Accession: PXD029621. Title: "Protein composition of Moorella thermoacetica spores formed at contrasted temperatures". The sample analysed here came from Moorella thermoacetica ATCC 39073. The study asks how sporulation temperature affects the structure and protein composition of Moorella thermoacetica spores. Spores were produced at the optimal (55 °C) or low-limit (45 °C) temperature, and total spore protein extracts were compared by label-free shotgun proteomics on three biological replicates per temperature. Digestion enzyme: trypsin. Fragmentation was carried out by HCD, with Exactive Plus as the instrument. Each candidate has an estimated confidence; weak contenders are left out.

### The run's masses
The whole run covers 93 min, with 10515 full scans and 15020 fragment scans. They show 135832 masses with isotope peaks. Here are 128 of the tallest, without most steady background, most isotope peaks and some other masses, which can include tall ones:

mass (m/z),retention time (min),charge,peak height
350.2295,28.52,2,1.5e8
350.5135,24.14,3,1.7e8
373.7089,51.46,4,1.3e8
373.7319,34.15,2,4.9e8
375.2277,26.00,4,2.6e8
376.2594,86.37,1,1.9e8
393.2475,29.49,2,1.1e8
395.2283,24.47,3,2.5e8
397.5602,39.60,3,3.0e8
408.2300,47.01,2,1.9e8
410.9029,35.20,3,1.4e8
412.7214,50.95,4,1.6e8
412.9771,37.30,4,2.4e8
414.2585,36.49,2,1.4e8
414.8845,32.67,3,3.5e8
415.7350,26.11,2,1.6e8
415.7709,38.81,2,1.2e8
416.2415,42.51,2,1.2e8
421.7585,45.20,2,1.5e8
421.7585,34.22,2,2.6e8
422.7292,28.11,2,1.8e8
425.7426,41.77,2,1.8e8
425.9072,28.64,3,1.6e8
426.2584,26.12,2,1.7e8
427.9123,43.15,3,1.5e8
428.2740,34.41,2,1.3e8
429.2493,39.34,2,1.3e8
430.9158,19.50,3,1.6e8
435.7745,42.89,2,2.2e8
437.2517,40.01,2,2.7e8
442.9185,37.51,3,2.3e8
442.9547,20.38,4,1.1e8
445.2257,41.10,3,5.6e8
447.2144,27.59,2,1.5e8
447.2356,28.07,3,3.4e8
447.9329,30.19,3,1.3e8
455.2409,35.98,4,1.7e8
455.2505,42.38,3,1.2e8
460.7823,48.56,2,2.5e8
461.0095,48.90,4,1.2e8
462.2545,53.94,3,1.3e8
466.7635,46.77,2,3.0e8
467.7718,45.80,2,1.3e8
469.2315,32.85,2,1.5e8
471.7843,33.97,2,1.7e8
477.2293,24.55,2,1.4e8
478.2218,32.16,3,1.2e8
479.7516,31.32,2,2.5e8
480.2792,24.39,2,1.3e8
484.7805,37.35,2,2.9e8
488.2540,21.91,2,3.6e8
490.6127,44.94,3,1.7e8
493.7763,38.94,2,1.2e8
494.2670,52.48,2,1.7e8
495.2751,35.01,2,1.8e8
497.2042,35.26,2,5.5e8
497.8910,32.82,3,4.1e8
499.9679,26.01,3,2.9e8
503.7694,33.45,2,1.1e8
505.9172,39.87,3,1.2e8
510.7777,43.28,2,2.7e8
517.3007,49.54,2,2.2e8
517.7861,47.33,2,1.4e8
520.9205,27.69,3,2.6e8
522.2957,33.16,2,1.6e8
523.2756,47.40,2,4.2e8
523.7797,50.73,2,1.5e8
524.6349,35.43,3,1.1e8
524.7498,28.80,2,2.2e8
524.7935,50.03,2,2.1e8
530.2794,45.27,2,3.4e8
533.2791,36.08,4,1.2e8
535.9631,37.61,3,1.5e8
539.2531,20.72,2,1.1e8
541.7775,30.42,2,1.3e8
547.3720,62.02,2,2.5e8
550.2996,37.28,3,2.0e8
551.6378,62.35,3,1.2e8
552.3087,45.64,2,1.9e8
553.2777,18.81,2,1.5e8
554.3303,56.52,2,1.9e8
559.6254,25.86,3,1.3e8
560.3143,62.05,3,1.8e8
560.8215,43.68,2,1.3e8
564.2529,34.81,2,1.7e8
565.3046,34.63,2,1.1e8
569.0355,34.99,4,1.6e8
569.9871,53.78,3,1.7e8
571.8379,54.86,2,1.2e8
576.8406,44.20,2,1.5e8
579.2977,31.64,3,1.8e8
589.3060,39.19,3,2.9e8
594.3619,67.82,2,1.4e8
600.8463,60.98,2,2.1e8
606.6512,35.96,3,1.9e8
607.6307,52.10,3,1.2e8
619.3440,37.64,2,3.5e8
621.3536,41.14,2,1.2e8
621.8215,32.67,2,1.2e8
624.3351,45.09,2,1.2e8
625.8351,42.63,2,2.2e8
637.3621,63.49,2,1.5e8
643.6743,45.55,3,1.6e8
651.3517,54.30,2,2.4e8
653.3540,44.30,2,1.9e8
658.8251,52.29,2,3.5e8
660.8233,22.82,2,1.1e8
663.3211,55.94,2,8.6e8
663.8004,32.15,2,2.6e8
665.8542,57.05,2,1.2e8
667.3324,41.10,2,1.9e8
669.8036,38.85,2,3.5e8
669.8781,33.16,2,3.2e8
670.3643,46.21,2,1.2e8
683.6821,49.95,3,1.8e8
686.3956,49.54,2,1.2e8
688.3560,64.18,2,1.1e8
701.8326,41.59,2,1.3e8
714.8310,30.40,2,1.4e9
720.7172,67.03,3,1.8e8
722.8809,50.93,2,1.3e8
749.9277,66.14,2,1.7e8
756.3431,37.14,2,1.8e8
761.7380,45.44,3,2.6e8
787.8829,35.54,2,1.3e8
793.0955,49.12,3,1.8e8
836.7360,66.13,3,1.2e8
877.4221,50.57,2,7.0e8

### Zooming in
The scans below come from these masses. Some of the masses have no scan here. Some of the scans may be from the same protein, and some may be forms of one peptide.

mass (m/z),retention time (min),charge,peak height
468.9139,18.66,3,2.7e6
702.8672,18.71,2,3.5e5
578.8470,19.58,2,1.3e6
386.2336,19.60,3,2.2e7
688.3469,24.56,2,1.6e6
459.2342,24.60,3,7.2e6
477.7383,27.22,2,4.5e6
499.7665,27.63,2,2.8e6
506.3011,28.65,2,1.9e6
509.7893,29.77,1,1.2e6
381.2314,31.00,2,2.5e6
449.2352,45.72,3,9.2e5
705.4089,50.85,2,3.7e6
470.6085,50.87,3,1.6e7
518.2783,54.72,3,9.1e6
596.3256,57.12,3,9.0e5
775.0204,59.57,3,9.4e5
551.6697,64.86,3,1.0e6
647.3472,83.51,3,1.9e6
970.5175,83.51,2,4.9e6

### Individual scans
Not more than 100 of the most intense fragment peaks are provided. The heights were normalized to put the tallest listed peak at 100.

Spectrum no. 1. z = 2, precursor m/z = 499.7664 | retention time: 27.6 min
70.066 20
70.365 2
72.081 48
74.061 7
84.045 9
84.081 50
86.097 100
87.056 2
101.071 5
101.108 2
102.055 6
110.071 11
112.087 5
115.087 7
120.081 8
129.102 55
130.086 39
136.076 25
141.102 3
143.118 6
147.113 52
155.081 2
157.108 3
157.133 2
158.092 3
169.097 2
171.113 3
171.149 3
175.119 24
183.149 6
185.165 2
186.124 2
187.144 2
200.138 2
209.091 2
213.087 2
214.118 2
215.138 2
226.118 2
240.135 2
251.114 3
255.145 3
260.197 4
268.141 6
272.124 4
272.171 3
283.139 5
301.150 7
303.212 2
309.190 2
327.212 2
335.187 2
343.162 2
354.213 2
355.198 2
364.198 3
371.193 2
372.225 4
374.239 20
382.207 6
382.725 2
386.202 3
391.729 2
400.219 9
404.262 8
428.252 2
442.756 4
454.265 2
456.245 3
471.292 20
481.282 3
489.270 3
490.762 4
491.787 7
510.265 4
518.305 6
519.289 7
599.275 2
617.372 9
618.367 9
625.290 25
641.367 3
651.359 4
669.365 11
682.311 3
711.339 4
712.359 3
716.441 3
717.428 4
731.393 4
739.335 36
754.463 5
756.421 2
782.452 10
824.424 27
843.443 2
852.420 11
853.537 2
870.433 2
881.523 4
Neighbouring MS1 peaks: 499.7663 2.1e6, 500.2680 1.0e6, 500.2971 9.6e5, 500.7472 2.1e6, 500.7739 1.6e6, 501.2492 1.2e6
Interpretation: (-17.03)-QRLEDGGIK (prob. 0.99)
Protein: Pyruvate kinase C-terminal domain-containing protein (Moth_2514, Q2RFJ3)
Ion assignments:
147.113	y1
260.197	y2
374.239	y4
489.270	y5
731.393	y7
268.141	b2
510.265	b4
625.290	b5
682.311	b6
739.335	b7
852.420	b8
129.102	y1-H2O
130.086	y1-NH3
301.150	y6-NH3++
251.114	b2-NH3
364.198	b3-NH3
84.045	a1
711.339	a7
824.424	a8
490.762	precursor-H2O++
343.162	internal DGGI
84.081	imm. K-NH3
86.097	imm. L/I
101.071	imm. Q
101.108	imm. K
102.055	imm. E
112.087	imm. R-NH3

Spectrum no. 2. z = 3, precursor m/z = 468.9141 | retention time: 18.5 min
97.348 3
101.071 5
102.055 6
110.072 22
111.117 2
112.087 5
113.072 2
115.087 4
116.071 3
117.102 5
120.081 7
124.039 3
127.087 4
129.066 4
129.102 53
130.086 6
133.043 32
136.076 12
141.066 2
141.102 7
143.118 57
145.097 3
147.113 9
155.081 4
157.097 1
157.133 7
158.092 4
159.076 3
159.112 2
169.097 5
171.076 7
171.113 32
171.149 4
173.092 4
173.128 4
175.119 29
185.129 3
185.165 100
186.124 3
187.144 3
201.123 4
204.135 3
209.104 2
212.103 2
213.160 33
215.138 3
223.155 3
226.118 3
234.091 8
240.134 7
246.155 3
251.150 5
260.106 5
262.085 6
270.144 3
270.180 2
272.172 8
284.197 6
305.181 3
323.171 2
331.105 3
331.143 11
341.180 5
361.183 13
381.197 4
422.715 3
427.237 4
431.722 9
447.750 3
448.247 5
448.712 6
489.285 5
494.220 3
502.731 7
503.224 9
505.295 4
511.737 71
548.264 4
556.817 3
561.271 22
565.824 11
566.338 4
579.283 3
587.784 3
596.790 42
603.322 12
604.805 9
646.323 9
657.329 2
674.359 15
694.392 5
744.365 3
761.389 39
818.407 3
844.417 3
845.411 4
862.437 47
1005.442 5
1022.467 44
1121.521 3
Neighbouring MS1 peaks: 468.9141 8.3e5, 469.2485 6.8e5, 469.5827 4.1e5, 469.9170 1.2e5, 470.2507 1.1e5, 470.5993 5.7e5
Interpretation: IVAVC(+57.02)TSANKGER (prob. 0.99)
Protein: MOSC (Moth_2133, Q2RGL4)
Ion assignments:
175.119	y1
361.183	y3
603.322	y5
674.359	y6
761.389	y7
381.197	y7++
862.437	y8
431.722	y8++
1022.467	y9
511.737	y9++
561.271	y10++
596.790	y11++
646.323	y12++
213.160	b2
284.197	b3
158.092	y1-NH3
657.329	y6-NH3
744.365	y7-NH3
845.411	y8-NH3
422.715	y8-H2O++
1005.442	y9-NH3
502.731	y9-H2O++
503.224	y9-NH3++
587.784	y11-H2O++
185.165	a2
141.066	internal SA-H2O
143.118	internal VA-CO
159.076	internal SA
171.113	internal VA
186.124	internal KG
234.091	internal C(+57.02)T-CO
260.106	internal VC(+57.02)
262.085	internal C(+57.02)T
270.180	internal VAV
331.143	internal AVC(+57.02)
102.055	imm. E
112.087	imm. R-NH3
133.043	imm. C(cam)

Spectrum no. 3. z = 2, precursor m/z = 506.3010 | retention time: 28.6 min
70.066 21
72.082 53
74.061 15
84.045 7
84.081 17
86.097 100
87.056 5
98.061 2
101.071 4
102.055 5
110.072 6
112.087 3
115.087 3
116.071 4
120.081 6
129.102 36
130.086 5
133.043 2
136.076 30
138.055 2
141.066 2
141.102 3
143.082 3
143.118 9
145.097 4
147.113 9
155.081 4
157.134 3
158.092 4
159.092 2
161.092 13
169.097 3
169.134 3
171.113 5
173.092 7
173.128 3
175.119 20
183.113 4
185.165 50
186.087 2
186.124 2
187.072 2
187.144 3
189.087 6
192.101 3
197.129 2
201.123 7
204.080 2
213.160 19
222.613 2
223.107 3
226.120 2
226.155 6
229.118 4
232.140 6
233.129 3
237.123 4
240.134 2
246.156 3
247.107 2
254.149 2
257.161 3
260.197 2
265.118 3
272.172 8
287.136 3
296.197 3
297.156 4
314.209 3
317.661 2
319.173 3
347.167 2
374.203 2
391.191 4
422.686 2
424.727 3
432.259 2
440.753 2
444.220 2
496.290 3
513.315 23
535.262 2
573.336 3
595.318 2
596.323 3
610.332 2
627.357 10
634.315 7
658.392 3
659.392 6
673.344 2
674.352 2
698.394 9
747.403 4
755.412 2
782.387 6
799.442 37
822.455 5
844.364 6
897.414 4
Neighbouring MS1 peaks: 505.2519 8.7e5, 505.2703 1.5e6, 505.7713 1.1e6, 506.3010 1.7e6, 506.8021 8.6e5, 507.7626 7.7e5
Interpretation: LVTANPGIAR (prob. 0.99)
Protein: Geranylgeranyl reductase (Moth_0808, Q2RKB3)
Ion assignments:
175.119	y1
246.156	y2
513.315	y5
257.161	y5++
627.357	y6
698.394	y7
799.442	y8
213.160	b2
314.209	b3
158.092	y1-NH3
496.290	y5-NH3
610.332	y6-NH3
440.753	y9-H2O++
296.197	b3-H2O
185.165	a2
143.118	internal GI-CO
145.097	internal TA-CO
155.081	internal PG
171.113	internal GI
173.092	internal TA
173.128	internal VT-CO
183.113	internal VT-H2O
186.087	internal AN
201.123	internal VT
287.136	internal TAN
70.066	imm. P
72.082	imm. V
74.061	imm. T
86.097	imm. L/I
87.056	imm. N
112.087	imm. R-NH3

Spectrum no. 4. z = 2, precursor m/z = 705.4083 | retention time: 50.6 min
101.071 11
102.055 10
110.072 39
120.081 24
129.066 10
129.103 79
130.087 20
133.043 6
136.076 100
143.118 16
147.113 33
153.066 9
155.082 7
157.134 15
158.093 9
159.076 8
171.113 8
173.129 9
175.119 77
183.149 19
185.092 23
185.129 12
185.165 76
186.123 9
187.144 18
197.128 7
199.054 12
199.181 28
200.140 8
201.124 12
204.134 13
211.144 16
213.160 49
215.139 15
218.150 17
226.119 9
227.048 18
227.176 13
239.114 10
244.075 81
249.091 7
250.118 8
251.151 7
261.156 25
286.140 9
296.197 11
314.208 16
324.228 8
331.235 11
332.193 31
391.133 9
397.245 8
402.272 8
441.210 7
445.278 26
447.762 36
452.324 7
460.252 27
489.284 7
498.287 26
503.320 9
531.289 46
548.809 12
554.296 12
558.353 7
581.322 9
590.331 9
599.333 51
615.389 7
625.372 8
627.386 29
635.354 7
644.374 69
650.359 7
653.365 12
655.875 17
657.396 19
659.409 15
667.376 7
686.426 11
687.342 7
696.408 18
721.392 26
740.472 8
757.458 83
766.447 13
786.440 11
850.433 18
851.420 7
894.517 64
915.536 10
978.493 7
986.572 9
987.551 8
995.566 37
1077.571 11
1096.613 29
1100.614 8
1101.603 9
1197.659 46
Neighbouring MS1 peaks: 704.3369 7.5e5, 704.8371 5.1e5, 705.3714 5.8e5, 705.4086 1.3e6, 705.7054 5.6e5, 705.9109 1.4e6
Interpretation: VLTTTHLLAGLDR (prob. 0.99)
Protein: Pyruvate kinase C-terminal domain-containing protein (Moth_2514, Q2RFJ3)
Ion assignments:
175.119	y1
460.252	y4
531.289	y5
644.374	y6
757.458	y7
894.517	y8
447.762	y8++
995.566	y9
498.287	y9++
1096.613	y10
548.809	y10++
1197.659	y11
599.333	y11++
655.875	y12++
213.160	b2
314.208	b3
653.365	b6
766.447	b7
158.093	y1-NH3
489.284	y9-H2O++
590.331	y11-H2O++
296.197	b3-H2O
397.245	b4-H2O
635.354	b6-H2O
185.165	a2
625.372	a6
696.408	precursor-H2O++
101.071	internal AG-CO
129.066	internal AG
143.118	internal GL-CO
157.134	internal LA-CO
171.113	internal GL
185.129	internal LA
187.144	internal LT-CO
197.128	internal LT-H2O
199.181	internal LL-CO
215.139	internal LT
227.176	internal LL
239.114	internal TH
251.151	internal HL
286.140	internal GLD
441.210	internal TTTH
110.072	imm. H

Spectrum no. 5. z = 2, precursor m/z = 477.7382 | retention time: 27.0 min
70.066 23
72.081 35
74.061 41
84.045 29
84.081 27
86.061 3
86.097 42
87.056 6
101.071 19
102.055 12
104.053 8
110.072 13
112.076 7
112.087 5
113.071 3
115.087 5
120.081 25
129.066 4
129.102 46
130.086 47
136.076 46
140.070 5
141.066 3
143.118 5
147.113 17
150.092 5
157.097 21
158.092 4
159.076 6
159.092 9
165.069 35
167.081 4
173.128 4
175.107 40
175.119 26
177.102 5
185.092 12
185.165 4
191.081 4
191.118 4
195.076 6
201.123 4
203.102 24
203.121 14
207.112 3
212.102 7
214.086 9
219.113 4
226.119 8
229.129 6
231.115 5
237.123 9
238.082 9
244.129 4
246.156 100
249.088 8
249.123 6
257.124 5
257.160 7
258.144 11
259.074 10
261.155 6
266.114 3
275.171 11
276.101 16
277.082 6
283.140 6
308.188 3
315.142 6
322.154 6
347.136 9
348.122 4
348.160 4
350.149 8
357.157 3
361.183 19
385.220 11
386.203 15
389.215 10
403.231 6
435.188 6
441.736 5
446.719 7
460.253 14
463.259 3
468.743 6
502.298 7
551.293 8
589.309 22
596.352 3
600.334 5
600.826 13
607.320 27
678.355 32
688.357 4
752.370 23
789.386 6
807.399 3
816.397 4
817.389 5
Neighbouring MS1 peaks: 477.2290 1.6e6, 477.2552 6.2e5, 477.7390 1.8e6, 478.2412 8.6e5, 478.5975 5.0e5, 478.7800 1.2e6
Interpretation: TTYWQQK (prob. 0.99)
Protein: Pyruvate kinase C-terminal domain-containing protein (Moth_2514, Q2RFJ3)
Ion assignments:
147.113	y1
275.171	y2
403.231	y3
589.309	y4
752.370	y5
203.102	b2
129.102	y1-H2O
130.086	y1-NH3
257.160	y2-H2O
258.144	y2-NH3
385.220	y3-H2O
386.203	y3-NH3
185.092	b2-H2O
74.061	a1
175.107	a2
84.045	imm. Q-NH3
84.081	imm. K-NH3
101.071	imm. Q
136.076	imm. Y
159.092	imm. W

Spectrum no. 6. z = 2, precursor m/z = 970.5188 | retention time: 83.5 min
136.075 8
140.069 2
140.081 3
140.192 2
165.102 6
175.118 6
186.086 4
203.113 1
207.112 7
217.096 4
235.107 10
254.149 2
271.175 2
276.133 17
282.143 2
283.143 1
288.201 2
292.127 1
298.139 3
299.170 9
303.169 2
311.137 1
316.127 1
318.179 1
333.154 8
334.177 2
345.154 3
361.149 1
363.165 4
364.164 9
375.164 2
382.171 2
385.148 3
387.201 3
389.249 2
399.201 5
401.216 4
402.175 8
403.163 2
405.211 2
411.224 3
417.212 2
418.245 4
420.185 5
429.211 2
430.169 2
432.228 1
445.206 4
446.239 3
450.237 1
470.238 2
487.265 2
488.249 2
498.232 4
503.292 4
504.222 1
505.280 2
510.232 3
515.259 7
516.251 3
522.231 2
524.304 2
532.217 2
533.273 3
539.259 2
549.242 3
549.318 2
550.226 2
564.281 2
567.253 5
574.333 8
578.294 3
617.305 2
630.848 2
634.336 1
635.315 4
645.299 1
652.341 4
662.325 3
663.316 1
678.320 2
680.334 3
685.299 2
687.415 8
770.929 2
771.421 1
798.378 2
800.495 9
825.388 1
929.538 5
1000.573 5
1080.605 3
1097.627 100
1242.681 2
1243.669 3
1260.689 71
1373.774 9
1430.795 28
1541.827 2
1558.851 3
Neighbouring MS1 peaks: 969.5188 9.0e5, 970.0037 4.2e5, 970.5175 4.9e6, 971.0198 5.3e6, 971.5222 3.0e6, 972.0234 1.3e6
Interpretation: FSFQGIYPAEIIANTLR (prob. 0.99)
Protein: Pyruvate kinase C-terminal domain-containing protein (Moth_2514, Q2RFJ3)
Ion assignments:
175.118	y1
288.201	y2
389.249	y3
503.292	y4
574.333	y5
687.415	y6
800.495	y7
929.538	y8
1000.573	y9
1097.627	y10
549.318	y10++
1260.689	y11
630.848	y11++
1373.774	y12
1430.795	y13
1558.851	y14
235.107	b2
382.171	b3
510.232	b4
567.253	b5
680.334	b6
271.175	y2-NH3
1080.605	y10-NH3
1242.681	y11-H2O
1243.669	y11-NH3
1541.827	y14-NH3
770.929	y14-H2O++
771.421	y14-NH3++
217.096	b2-H2O
364.164	b3-H2O
549.242	b5-H2O
550.226	b5-NH3
662.325	b6-H2O
663.316	b6-NH3
825.388	b7-H2O
207.112	a2
539.259	a5
652.341	a6
186.086	internal QG
276.133	internal FQ
298.139	internal PAE
299.170	internal QGI
333.154	internal FQG
334.177	internal GIY
345.154	internal SFQ-H2O
363.165	internal SFQ
411.224	internal PAEI
420.185	internal SFQG
446.239	internal FQGI
524.304	internal PAEII
136.075	imm. Y

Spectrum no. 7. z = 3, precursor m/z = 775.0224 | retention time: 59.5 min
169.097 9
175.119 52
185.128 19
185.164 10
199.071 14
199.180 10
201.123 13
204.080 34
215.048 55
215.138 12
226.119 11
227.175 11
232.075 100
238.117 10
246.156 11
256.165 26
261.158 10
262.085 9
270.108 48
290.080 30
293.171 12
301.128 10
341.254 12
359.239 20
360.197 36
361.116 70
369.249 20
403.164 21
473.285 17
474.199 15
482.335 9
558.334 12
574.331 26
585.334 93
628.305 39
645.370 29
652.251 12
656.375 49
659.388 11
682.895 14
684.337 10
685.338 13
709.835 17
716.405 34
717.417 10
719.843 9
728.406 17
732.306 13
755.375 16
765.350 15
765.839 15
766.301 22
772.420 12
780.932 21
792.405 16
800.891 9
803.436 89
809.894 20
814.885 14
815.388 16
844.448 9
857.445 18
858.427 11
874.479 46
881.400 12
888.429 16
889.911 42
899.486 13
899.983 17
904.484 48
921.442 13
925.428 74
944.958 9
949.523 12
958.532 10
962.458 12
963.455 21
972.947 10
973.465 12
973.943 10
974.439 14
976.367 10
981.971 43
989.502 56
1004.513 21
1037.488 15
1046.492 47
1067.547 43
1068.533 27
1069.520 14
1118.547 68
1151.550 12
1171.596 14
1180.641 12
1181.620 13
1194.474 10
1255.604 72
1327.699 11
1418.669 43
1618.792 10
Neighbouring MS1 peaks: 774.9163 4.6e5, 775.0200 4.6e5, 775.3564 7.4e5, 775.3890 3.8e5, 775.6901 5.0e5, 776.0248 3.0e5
Interpretation: AC(+57.02)ELAC(+57.02)SLYHEDAFAPELAR (prob. 0.99)
Protein: 4Fe-4S ferredoxin, iron-sulfur binding protein (Moth_0153, Q2RM48)
Ion assignments:
175.119	y1
246.156	y2
359.239	y3
585.334	y5
293.171	y5++
656.375	y6
803.436	y7
874.479	y8
989.502	y9
1118.547	y10
1255.604	y11
628.305	y11++
1418.669	y12
709.835	y12++
1618.792	y14
809.894	y14++
889.911	y15++
925.428	y16++
981.971	y17++
1046.492	y18++
232.075	b2
361.116	b3
474.199	b4
857.445	y8-NH3
800.891	y14-H2O++
881.400	y15-NH3++
973.465	y17-NH3++
1037.488	y18-H2O++
204.080	a2
169.097	internal AP
185.128	internal LA
201.123	internal SL
262.085	internal C(+57.02)E-CO
290.080	internal C(+57.02)E
301.128	internal YH
403.164	internal C(+57.02)EL

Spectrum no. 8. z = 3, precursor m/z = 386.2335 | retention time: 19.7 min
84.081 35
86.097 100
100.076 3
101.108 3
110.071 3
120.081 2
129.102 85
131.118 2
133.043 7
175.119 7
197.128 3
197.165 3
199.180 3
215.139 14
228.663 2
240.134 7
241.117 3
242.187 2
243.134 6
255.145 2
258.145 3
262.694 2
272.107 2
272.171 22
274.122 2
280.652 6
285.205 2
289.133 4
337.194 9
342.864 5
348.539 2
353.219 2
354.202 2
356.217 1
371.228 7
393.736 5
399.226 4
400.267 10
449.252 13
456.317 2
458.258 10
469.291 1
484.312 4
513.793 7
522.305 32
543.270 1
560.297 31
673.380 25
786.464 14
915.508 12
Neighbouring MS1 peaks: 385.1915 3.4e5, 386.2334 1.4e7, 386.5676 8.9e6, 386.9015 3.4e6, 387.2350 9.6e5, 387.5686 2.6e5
Interpretation: IKEIIC(+57.02)KPR (prob. 0.99)
Protein: Pyruvate kinase C-terminal domain-containing protein (Moth_2514, Q2RFJ3)
Ion assignments:
175.119	y1
272.171	y2
400.267	y3
560.297	y4
280.652	y4++
673.380	y5
337.194	y5++
786.464	y6
393.736	y6++
915.508	y7
458.258	y7++
522.305	y8++
348.539	y8+++
242.187	b2
371.228	b3
484.312	b4
255.145	y2-NH3
543.270	y4-NH3
449.252	y7-H2O++
513.793	y8-NH3++
353.219	b3-H2O
354.202	b3-NH3
456.317	a4
215.139	internal EI-CO
240.134	internal KE-H2O
243.134	internal EI
258.145	internal KE
274.122	internal IC(+57.02)
289.133	internal C(+57.02)K
356.217	internal EII
84.081	imm. K-NH3
86.097	imm. L/I
101.108	imm. K
133.043	imm. C(cam)

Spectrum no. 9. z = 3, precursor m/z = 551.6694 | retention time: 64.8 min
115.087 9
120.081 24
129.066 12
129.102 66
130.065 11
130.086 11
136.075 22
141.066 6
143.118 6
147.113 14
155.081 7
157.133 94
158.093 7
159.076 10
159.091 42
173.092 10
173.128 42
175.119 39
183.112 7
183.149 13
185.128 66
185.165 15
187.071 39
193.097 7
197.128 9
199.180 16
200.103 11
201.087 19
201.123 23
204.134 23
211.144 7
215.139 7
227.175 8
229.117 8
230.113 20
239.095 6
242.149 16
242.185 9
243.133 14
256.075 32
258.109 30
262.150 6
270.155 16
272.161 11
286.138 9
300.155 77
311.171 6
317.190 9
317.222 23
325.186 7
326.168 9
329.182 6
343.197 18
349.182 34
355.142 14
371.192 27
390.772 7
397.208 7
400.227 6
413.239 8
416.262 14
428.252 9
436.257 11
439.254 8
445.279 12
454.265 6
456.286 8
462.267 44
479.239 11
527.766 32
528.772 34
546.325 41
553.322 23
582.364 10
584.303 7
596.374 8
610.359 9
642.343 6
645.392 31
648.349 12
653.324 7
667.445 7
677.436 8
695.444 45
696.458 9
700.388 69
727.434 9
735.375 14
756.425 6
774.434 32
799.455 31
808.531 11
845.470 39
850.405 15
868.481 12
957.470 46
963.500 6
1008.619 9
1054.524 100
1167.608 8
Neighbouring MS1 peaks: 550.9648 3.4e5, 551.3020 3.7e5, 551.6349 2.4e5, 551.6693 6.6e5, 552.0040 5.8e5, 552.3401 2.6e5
Interpretation: LKIGPSVLAEVTQIGK (prob. 0.99)
Protein: MOSC (Moth_2133, Q2RGL4)
Ion assignments:
147.113	y1
204.134	y2
317.222	y3
445.279	y4
546.325	y5
645.392	y6
774.434	y7
845.470	y8
242.185	b2
596.374	b6
695.444	b7
808.531	b8
1008.619	b10
129.102	y1-H2O
130.086	y1-NH3
428.252	y4-NH3
756.425	y7-H2O
677.436	b7-H2O
667.445	a7

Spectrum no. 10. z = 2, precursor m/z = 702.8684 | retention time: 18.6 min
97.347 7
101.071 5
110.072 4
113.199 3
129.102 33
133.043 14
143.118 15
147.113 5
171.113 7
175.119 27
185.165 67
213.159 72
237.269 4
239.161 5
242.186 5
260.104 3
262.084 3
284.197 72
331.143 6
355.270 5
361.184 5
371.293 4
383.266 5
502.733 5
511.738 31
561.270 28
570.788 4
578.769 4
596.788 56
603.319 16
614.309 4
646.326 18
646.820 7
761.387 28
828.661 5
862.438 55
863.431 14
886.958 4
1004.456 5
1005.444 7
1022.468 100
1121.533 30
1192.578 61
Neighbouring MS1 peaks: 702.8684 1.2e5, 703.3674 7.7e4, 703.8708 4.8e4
The same neutral mass as scan 2, in a different charge state and at about the same time. Shared peaks include scan 2's y5, y7, y8, y9, y9++, y10++, y11++ and y12++.
Interpretation: IVAVC(+57.02)TSANKGER (prob. 0.99)
Protein: MOSC (Moth_2133, Q2RGL4)
Ion assignments:
175.119	y1
361.184	y3
603.319	y5
761.387	y7
862.438	y8
1022.468	y9
511.738	y9++
1121.533	y10
561.270	y10++
1192.578	y11
596.788	y11++
646.326	y12++
213.159	b2
284.197	b3
383.266	b4
1004.456	y9-H2O
1005.444	y9-NH3
502.733	y9-H2O++
185.165	a2
355.270	a4
143.118	internal VA-CO
171.113	internal VA
260.104	internal VC(+57.02)
262.084	internal C(+57.02)T
331.143	internal AVC(+57.02)
133.043	imm. C(cam)

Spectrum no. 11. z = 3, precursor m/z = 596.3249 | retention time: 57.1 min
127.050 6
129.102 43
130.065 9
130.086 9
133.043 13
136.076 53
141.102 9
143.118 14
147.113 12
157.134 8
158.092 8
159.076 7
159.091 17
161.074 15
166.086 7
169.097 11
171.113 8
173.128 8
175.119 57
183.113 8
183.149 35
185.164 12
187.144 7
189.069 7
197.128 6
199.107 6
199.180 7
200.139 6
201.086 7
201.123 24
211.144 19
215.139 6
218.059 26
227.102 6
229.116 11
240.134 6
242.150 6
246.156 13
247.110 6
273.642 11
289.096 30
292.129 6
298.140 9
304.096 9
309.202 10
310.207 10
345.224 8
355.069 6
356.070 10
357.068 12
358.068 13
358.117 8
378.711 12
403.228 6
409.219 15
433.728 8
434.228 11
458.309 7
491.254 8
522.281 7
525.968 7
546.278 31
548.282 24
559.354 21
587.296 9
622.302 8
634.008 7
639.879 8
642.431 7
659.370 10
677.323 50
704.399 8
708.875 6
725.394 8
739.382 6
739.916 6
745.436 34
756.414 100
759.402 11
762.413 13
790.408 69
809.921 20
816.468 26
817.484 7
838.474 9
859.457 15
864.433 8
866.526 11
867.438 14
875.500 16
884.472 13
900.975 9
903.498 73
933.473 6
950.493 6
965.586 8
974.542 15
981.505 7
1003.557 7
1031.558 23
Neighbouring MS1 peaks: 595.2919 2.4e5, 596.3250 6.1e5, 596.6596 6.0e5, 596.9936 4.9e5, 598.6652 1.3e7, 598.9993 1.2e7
Interpretation: RLYDELLQPLHYAR (prob. 0.99)
Protein: Geranylgeranyl reductase (Moth_0808, Q2RKB3)
Ion assignments:
175.119	y1
246.156	y2
409.219	y3
546.278	y4
273.642	y4++
756.414	y6
378.711	y6++
884.472	y7
548.282	b4
677.323	b5
790.408	b6
903.498	b7
1031.558	b8
158.092	y1-NH3
739.382	y6-NH3
867.438	y7-NH3
434.228	y7-NH3++
762.413	a6
875.500	a7
1003.557	a8
183.149	internal PL-CO
211.144	internal PL
242.150	internal LQ
136.076	imm. Y

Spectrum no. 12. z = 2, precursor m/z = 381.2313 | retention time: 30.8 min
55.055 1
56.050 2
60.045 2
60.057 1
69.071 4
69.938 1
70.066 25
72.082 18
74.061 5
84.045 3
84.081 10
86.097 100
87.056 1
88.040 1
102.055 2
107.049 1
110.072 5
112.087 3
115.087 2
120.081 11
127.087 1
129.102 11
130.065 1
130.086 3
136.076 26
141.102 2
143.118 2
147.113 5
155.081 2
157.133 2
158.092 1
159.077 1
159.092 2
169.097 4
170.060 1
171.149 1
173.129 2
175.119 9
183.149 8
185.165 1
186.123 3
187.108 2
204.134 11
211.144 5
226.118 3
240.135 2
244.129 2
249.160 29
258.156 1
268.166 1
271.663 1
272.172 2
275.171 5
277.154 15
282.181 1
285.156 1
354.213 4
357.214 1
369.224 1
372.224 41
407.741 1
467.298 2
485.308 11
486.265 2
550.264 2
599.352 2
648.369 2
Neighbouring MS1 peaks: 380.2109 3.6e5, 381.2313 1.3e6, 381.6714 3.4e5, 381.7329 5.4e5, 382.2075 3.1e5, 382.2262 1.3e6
Interpretation: IYIPAGK (prob. 0.99)
Protein: 4Fe-4S ferredoxin, iron-sulfur binding protein (Moth_0153, Q2RM48)
Ion assignments:
147.113	y1
204.134	y2
275.171	y3
372.224	y4
485.308	y5
648.369	y6
277.154	b2
129.102	y1-H2O
130.086	y1-NH3
186.123	y2-H2O
187.108	y2-NH3
354.213	y4-H2O
249.160	a2
141.102	internal PA-CO
169.097	internal PA
183.149	internal IP-CO
211.144	internal IP
226.118	internal PAG
282.181	internal IPA
70.066	imm. P
84.081	imm. K-NH3
86.097	imm. L/I
136.076	imm. Y

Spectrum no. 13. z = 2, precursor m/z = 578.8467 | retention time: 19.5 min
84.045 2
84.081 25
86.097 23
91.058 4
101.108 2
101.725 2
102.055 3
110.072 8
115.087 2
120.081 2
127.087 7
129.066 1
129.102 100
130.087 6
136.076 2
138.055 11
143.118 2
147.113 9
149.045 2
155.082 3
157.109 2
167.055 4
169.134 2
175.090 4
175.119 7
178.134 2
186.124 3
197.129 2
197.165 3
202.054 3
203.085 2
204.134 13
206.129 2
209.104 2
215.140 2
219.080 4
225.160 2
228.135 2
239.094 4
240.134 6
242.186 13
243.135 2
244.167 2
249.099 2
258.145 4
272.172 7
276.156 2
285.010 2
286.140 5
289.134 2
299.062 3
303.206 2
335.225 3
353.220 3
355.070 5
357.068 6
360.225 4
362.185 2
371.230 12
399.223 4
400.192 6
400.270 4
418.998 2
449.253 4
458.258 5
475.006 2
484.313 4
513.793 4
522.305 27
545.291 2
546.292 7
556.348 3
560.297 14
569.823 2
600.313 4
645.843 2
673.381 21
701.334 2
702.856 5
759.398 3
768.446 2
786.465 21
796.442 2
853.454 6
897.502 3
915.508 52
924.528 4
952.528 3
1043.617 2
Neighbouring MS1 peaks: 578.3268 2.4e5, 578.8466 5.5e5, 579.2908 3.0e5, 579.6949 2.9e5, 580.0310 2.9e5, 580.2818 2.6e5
Same neutral mass as scan 8, in a different charge state and at about the same time. Shared peaks include that scan's y2, y3, y4, y5, y6, y7, y7++ and y8++.
Interpretation: IKEIIC(+57.02)KPR (prob. 0.99)
Protein: Pyruvate kinase C-terminal domain-containing protein (Moth_2514, Q2RFJ3)
Ion assignments:
175.119	y1
272.172	y2
400.270	y3
560.297	y4
673.381	y5
786.465	y6
915.508	y7
458.258	y7++
522.305	y8++
242.186	b2
371.230	b3
484.313	b4
157.109	y1-H2O
897.502	y7-H2O
449.253	y7-H2O++
513.793	y8-NH3++
225.160	b2-NH3
353.220	b3-H2O
84.045	imm. E-H2O
84.081	imm. K-NH3
86.097	imm. L/I
101.108	imm. K
102.055	imm. E

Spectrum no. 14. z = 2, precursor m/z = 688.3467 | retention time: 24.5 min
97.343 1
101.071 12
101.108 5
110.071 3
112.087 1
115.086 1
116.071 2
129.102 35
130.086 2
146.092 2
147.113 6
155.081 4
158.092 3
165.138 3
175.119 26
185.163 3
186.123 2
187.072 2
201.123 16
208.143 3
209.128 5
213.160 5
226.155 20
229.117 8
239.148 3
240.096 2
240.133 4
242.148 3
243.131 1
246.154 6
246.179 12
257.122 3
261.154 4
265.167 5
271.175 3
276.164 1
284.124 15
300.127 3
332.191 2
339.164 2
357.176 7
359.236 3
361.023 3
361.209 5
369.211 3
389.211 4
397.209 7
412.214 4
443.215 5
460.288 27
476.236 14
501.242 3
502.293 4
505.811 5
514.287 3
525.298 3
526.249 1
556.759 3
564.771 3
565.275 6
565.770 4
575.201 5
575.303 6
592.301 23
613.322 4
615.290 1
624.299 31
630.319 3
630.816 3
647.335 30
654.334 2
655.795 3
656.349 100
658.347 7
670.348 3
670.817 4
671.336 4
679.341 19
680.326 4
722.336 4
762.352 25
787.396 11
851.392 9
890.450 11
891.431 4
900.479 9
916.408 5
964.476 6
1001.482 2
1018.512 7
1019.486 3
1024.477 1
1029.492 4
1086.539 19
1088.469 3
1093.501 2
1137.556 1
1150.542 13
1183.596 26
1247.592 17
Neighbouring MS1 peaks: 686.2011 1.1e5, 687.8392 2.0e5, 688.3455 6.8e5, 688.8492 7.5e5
Interpretation: KPGEIEM(+15.99)DTAIR (prob. 0.99)
Protein: Pyruvate kinase C-terminal domain-containing protein (Moth_2514, Q2RFJ3)
Ion assignments:
175.119	y1
359.236	y3
460.288	y4
575.303	y5
722.336	y6
851.392	y7
964.476	y8
1093.501	y9
1150.542	y10
1247.592	y11
624.299	y11++
226.155	b2
412.214	b4
525.298	b5
654.334	b6
916.408	b8
158.092	y1-NH3
271.175	y2-NH3
658.347	y6-CH4SO
787.396	y7-CH4SO
900.479	y8-CH4SO
1086.539	y10-CH4SO
1183.596	y11-CH4SO
592.301	y11-CH4SO++
615.290	y11-H2O++
208.143	b2-H2O
209.128	b2-NH3
265.167	b3-H2O
101.108	a1
656.349	precursor-CH4SO++
679.341	precursor-H2O++
284.124	internal PGE
397.209	internal PGEI
526.249	internal PGEIE
112.087	imm. R-NH3

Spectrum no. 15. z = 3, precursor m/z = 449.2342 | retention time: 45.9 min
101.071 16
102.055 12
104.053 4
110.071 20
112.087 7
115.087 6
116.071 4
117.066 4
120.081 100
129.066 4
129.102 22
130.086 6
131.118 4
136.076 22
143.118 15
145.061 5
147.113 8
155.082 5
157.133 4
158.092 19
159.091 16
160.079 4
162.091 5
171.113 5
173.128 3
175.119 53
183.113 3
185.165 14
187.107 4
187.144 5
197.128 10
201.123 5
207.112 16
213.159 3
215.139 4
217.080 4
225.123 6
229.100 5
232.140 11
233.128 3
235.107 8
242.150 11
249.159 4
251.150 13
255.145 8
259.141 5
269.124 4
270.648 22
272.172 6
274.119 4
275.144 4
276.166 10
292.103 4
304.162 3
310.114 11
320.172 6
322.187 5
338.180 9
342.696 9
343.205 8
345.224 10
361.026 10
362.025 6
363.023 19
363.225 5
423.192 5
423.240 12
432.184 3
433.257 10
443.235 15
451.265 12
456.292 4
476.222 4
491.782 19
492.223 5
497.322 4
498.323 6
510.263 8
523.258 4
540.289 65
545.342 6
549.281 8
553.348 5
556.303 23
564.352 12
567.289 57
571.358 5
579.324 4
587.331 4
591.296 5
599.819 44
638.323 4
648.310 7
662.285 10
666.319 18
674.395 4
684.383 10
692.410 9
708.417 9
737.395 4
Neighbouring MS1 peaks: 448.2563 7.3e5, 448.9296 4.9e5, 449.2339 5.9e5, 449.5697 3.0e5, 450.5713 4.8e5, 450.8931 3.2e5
Interpretation: GDHLSVGIGSFTR (prob. 0.99)
Protein: Geranylgeranyl reductase (Moth_0808, Q2RKB3)
Ion assignments:
175.119	y1
276.166	y2
423.240	y3
510.263	y4
567.289	y5
737.395	y7
310.114	b3
423.192	b4
666.319	b7
158.092	y1-NH3
259.141	y2-NH3
549.281	y5-H2O
275.144	y5-H2O++
292.103	b3-H2O
492.223	b5-H2O
591.296	b6-H2O
648.310	b7-H2O
145.061	a2
638.323	a7
443.235	precursor-H2O+++
110.071	imm. H
112.087	imm. R-NH3
120.081	imm. F
Apparently also in the isolation window: IHSIIQLPGNPR (3+, m/z 448.93): b2 251.150, y2 272.172, b3 338.180, b4 451.265, y5 540.289, b5 564.352, b6 692.410

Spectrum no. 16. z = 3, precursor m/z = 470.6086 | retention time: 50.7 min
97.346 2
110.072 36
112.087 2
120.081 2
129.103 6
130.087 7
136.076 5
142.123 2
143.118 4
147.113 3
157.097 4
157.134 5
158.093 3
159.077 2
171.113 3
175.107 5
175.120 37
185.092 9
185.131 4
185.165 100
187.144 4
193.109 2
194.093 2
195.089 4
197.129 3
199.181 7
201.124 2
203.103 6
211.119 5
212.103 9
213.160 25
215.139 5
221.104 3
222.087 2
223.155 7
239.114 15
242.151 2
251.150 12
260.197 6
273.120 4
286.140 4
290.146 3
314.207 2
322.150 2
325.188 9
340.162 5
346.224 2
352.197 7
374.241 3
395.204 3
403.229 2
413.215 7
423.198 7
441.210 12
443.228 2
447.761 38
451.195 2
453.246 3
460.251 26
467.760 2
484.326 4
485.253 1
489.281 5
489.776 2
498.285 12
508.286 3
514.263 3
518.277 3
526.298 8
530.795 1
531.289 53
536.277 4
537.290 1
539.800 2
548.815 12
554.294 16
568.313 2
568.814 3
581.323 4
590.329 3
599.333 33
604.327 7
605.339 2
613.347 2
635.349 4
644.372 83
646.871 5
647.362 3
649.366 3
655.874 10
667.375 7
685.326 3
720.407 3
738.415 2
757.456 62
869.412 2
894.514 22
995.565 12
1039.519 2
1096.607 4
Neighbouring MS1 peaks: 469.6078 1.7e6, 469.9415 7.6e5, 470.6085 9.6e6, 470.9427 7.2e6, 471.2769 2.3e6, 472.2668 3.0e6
Same neutral mass as scan 4, at another charge and at about the same time. Shared peaks include scan 4's y7, y8, y8++, y9, y9++, y10, y11++ and y12++.
Interpretation: VLTTTHLLAGLDR (prob. 0.99)
Protein: Pyruvate kinase C-terminal domain-containing protein (Moth_2514, Q2RFJ3)
Ion assignments:
175.120	y1
290.146	y2
403.229	y3
460.251	y4
531.289	y5
644.372	y6
757.456	y7
894.514	y8
447.761	y8++
995.565	y9
498.285	y9++
1096.607	y10
599.333	y11++
655.874	y12++
213.160	b2
314.207	b3
158.093	y1-NH3
273.120	y2-NH3
443.228	y4-NH3
514.263	y5-NH3
489.281	y9-H2O++
489.776	y9-NH3++
539.800	y10-H2O++
590.329	y11-H2O++
646.871	y12-H2O++
647.362	y12-NH3++
635.349	b6-H2O
185.165	a2
143.118	internal GL-CO
171.113	internal GL
175.107	internal TT-CO
185.092	internal TT-H2O
187.144	internal LT-CO
197.129	internal LT-H2O
203.103	internal TT
211.119	internal TH-CO
215.139	internal LT
221.104	internal TH-H2O
223.155	internal HL-CO
239.114	internal TH
242.151	internal LAG
251.150	internal HL
286.140	internal GLD
322.150	internal TTH-H2O
340.162	internal TTH
352.197	internal THL
441.210	internal TTTH
453.246	internal TTHL
110.072	imm. H
112.087	imm. R-NH3

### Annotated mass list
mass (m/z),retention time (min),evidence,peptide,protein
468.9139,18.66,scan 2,IVAVC(+57.02)TSANKGER,MOSC (Q2RGL4)
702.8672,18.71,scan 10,IVAVC(+57.02)TSANKGER,MOSC (Q2RGL4)
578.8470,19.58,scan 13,IKEIIC(+57.02)KPR,Pyruvate kinase C-terminal domain-containing protein (Q2RFJ3)
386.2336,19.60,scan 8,IKEIIC(+57.02)KPR,Pyruvate kinase C-terminal domain-containing protein (Q2RFJ3)
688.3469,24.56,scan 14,KPGEIEM(+15.99)DTAIR,Pyruvate kinase C-terminal domain-containing protein (Q2RFJ3)
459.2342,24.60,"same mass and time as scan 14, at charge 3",KPGEIEM(+15.99)DTAIR,Pyruvate kinase C-terminal domain-containing protein (Q2RFJ3)
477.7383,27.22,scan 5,TTYWQQK,Pyruvate kinase C-terminal domain-containing protein (Q2RFJ3)
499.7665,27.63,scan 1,(-17.03)-QRLEDGGIK,Pyruvate kinase C-terminal domain-containing protein (Q2RFJ3)
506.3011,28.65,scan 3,LVTANPGIAR,Geranylgeranyl reductase (Q2RKB3)
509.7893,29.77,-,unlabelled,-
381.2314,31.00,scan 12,IYIPAGK,"4Fe-4S ferredoxin, iron-sulfur binding protein (Q2RM48)"
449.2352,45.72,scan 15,GDHLSVGIGSFTR,Geranylgeranyl reductase (Q2RKB3)
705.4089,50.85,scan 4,VLTTTHLLAGLDR,Pyruvate kinase C-terminal domain-containing protein (Q2RFJ3)
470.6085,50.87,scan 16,VLTTTHLLAGLDR,Pyruvate kinase C-terminal domain-containing protein (Q2RFJ3)
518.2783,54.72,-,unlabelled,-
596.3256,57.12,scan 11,RLYDELLQPLHYAR,Geranylgeranyl reductase (Q2RKB3)
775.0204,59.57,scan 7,AC(+57.02)ELAC(+57.02)SLYHEDAFAPELAR,"4Fe-4S ferredoxin, iron-sulfur binding protein (Q2RM48)"
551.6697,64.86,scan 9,LKIGPSVLAEVTQIGK,MOSC (Q2RGL4)
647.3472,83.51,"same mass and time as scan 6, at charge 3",FSFQGIYPAEIIANTLR,Pyruvate kinase C-terminal domain-containing protein (Q2RFJ3)
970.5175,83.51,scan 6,FSFQGIYPAEIIANTLR,Pyruvate kinase C-terminal domain-containing protein (Q2RFJ3)

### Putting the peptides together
- Scans 1, 4, 5, 6, 8, 13, 14 and 16: 6 peptides of Pyruvate kinase C-terminal domain-containing protein (Moth_2514, Q2RFJ3). These scans cover residues 2-8, 64-97, 101-117 and 174-182 of its 184 residues.
- Scans 2, 9 and 10: 2 peptides of MOSC (Moth_2133, Q2RGL4). These scans cover residues 4-16 and 87-102 of its 145 residues.
- Scans 3, 11 and 15: 3 peptides of Geranylgeranyl reductase (Moth_0808, Q2RKB3). These scans cover residues 204-216, 310-323 and 339-348 of its 378 residues.
- Scans 7 and 12: 2 peptides of 4Fe-4S ferredoxin, iron-sulfur binding protein (Moth_0153, Q2RM48). These scans cover residues 32-38 and 129-148 of its 251 residues.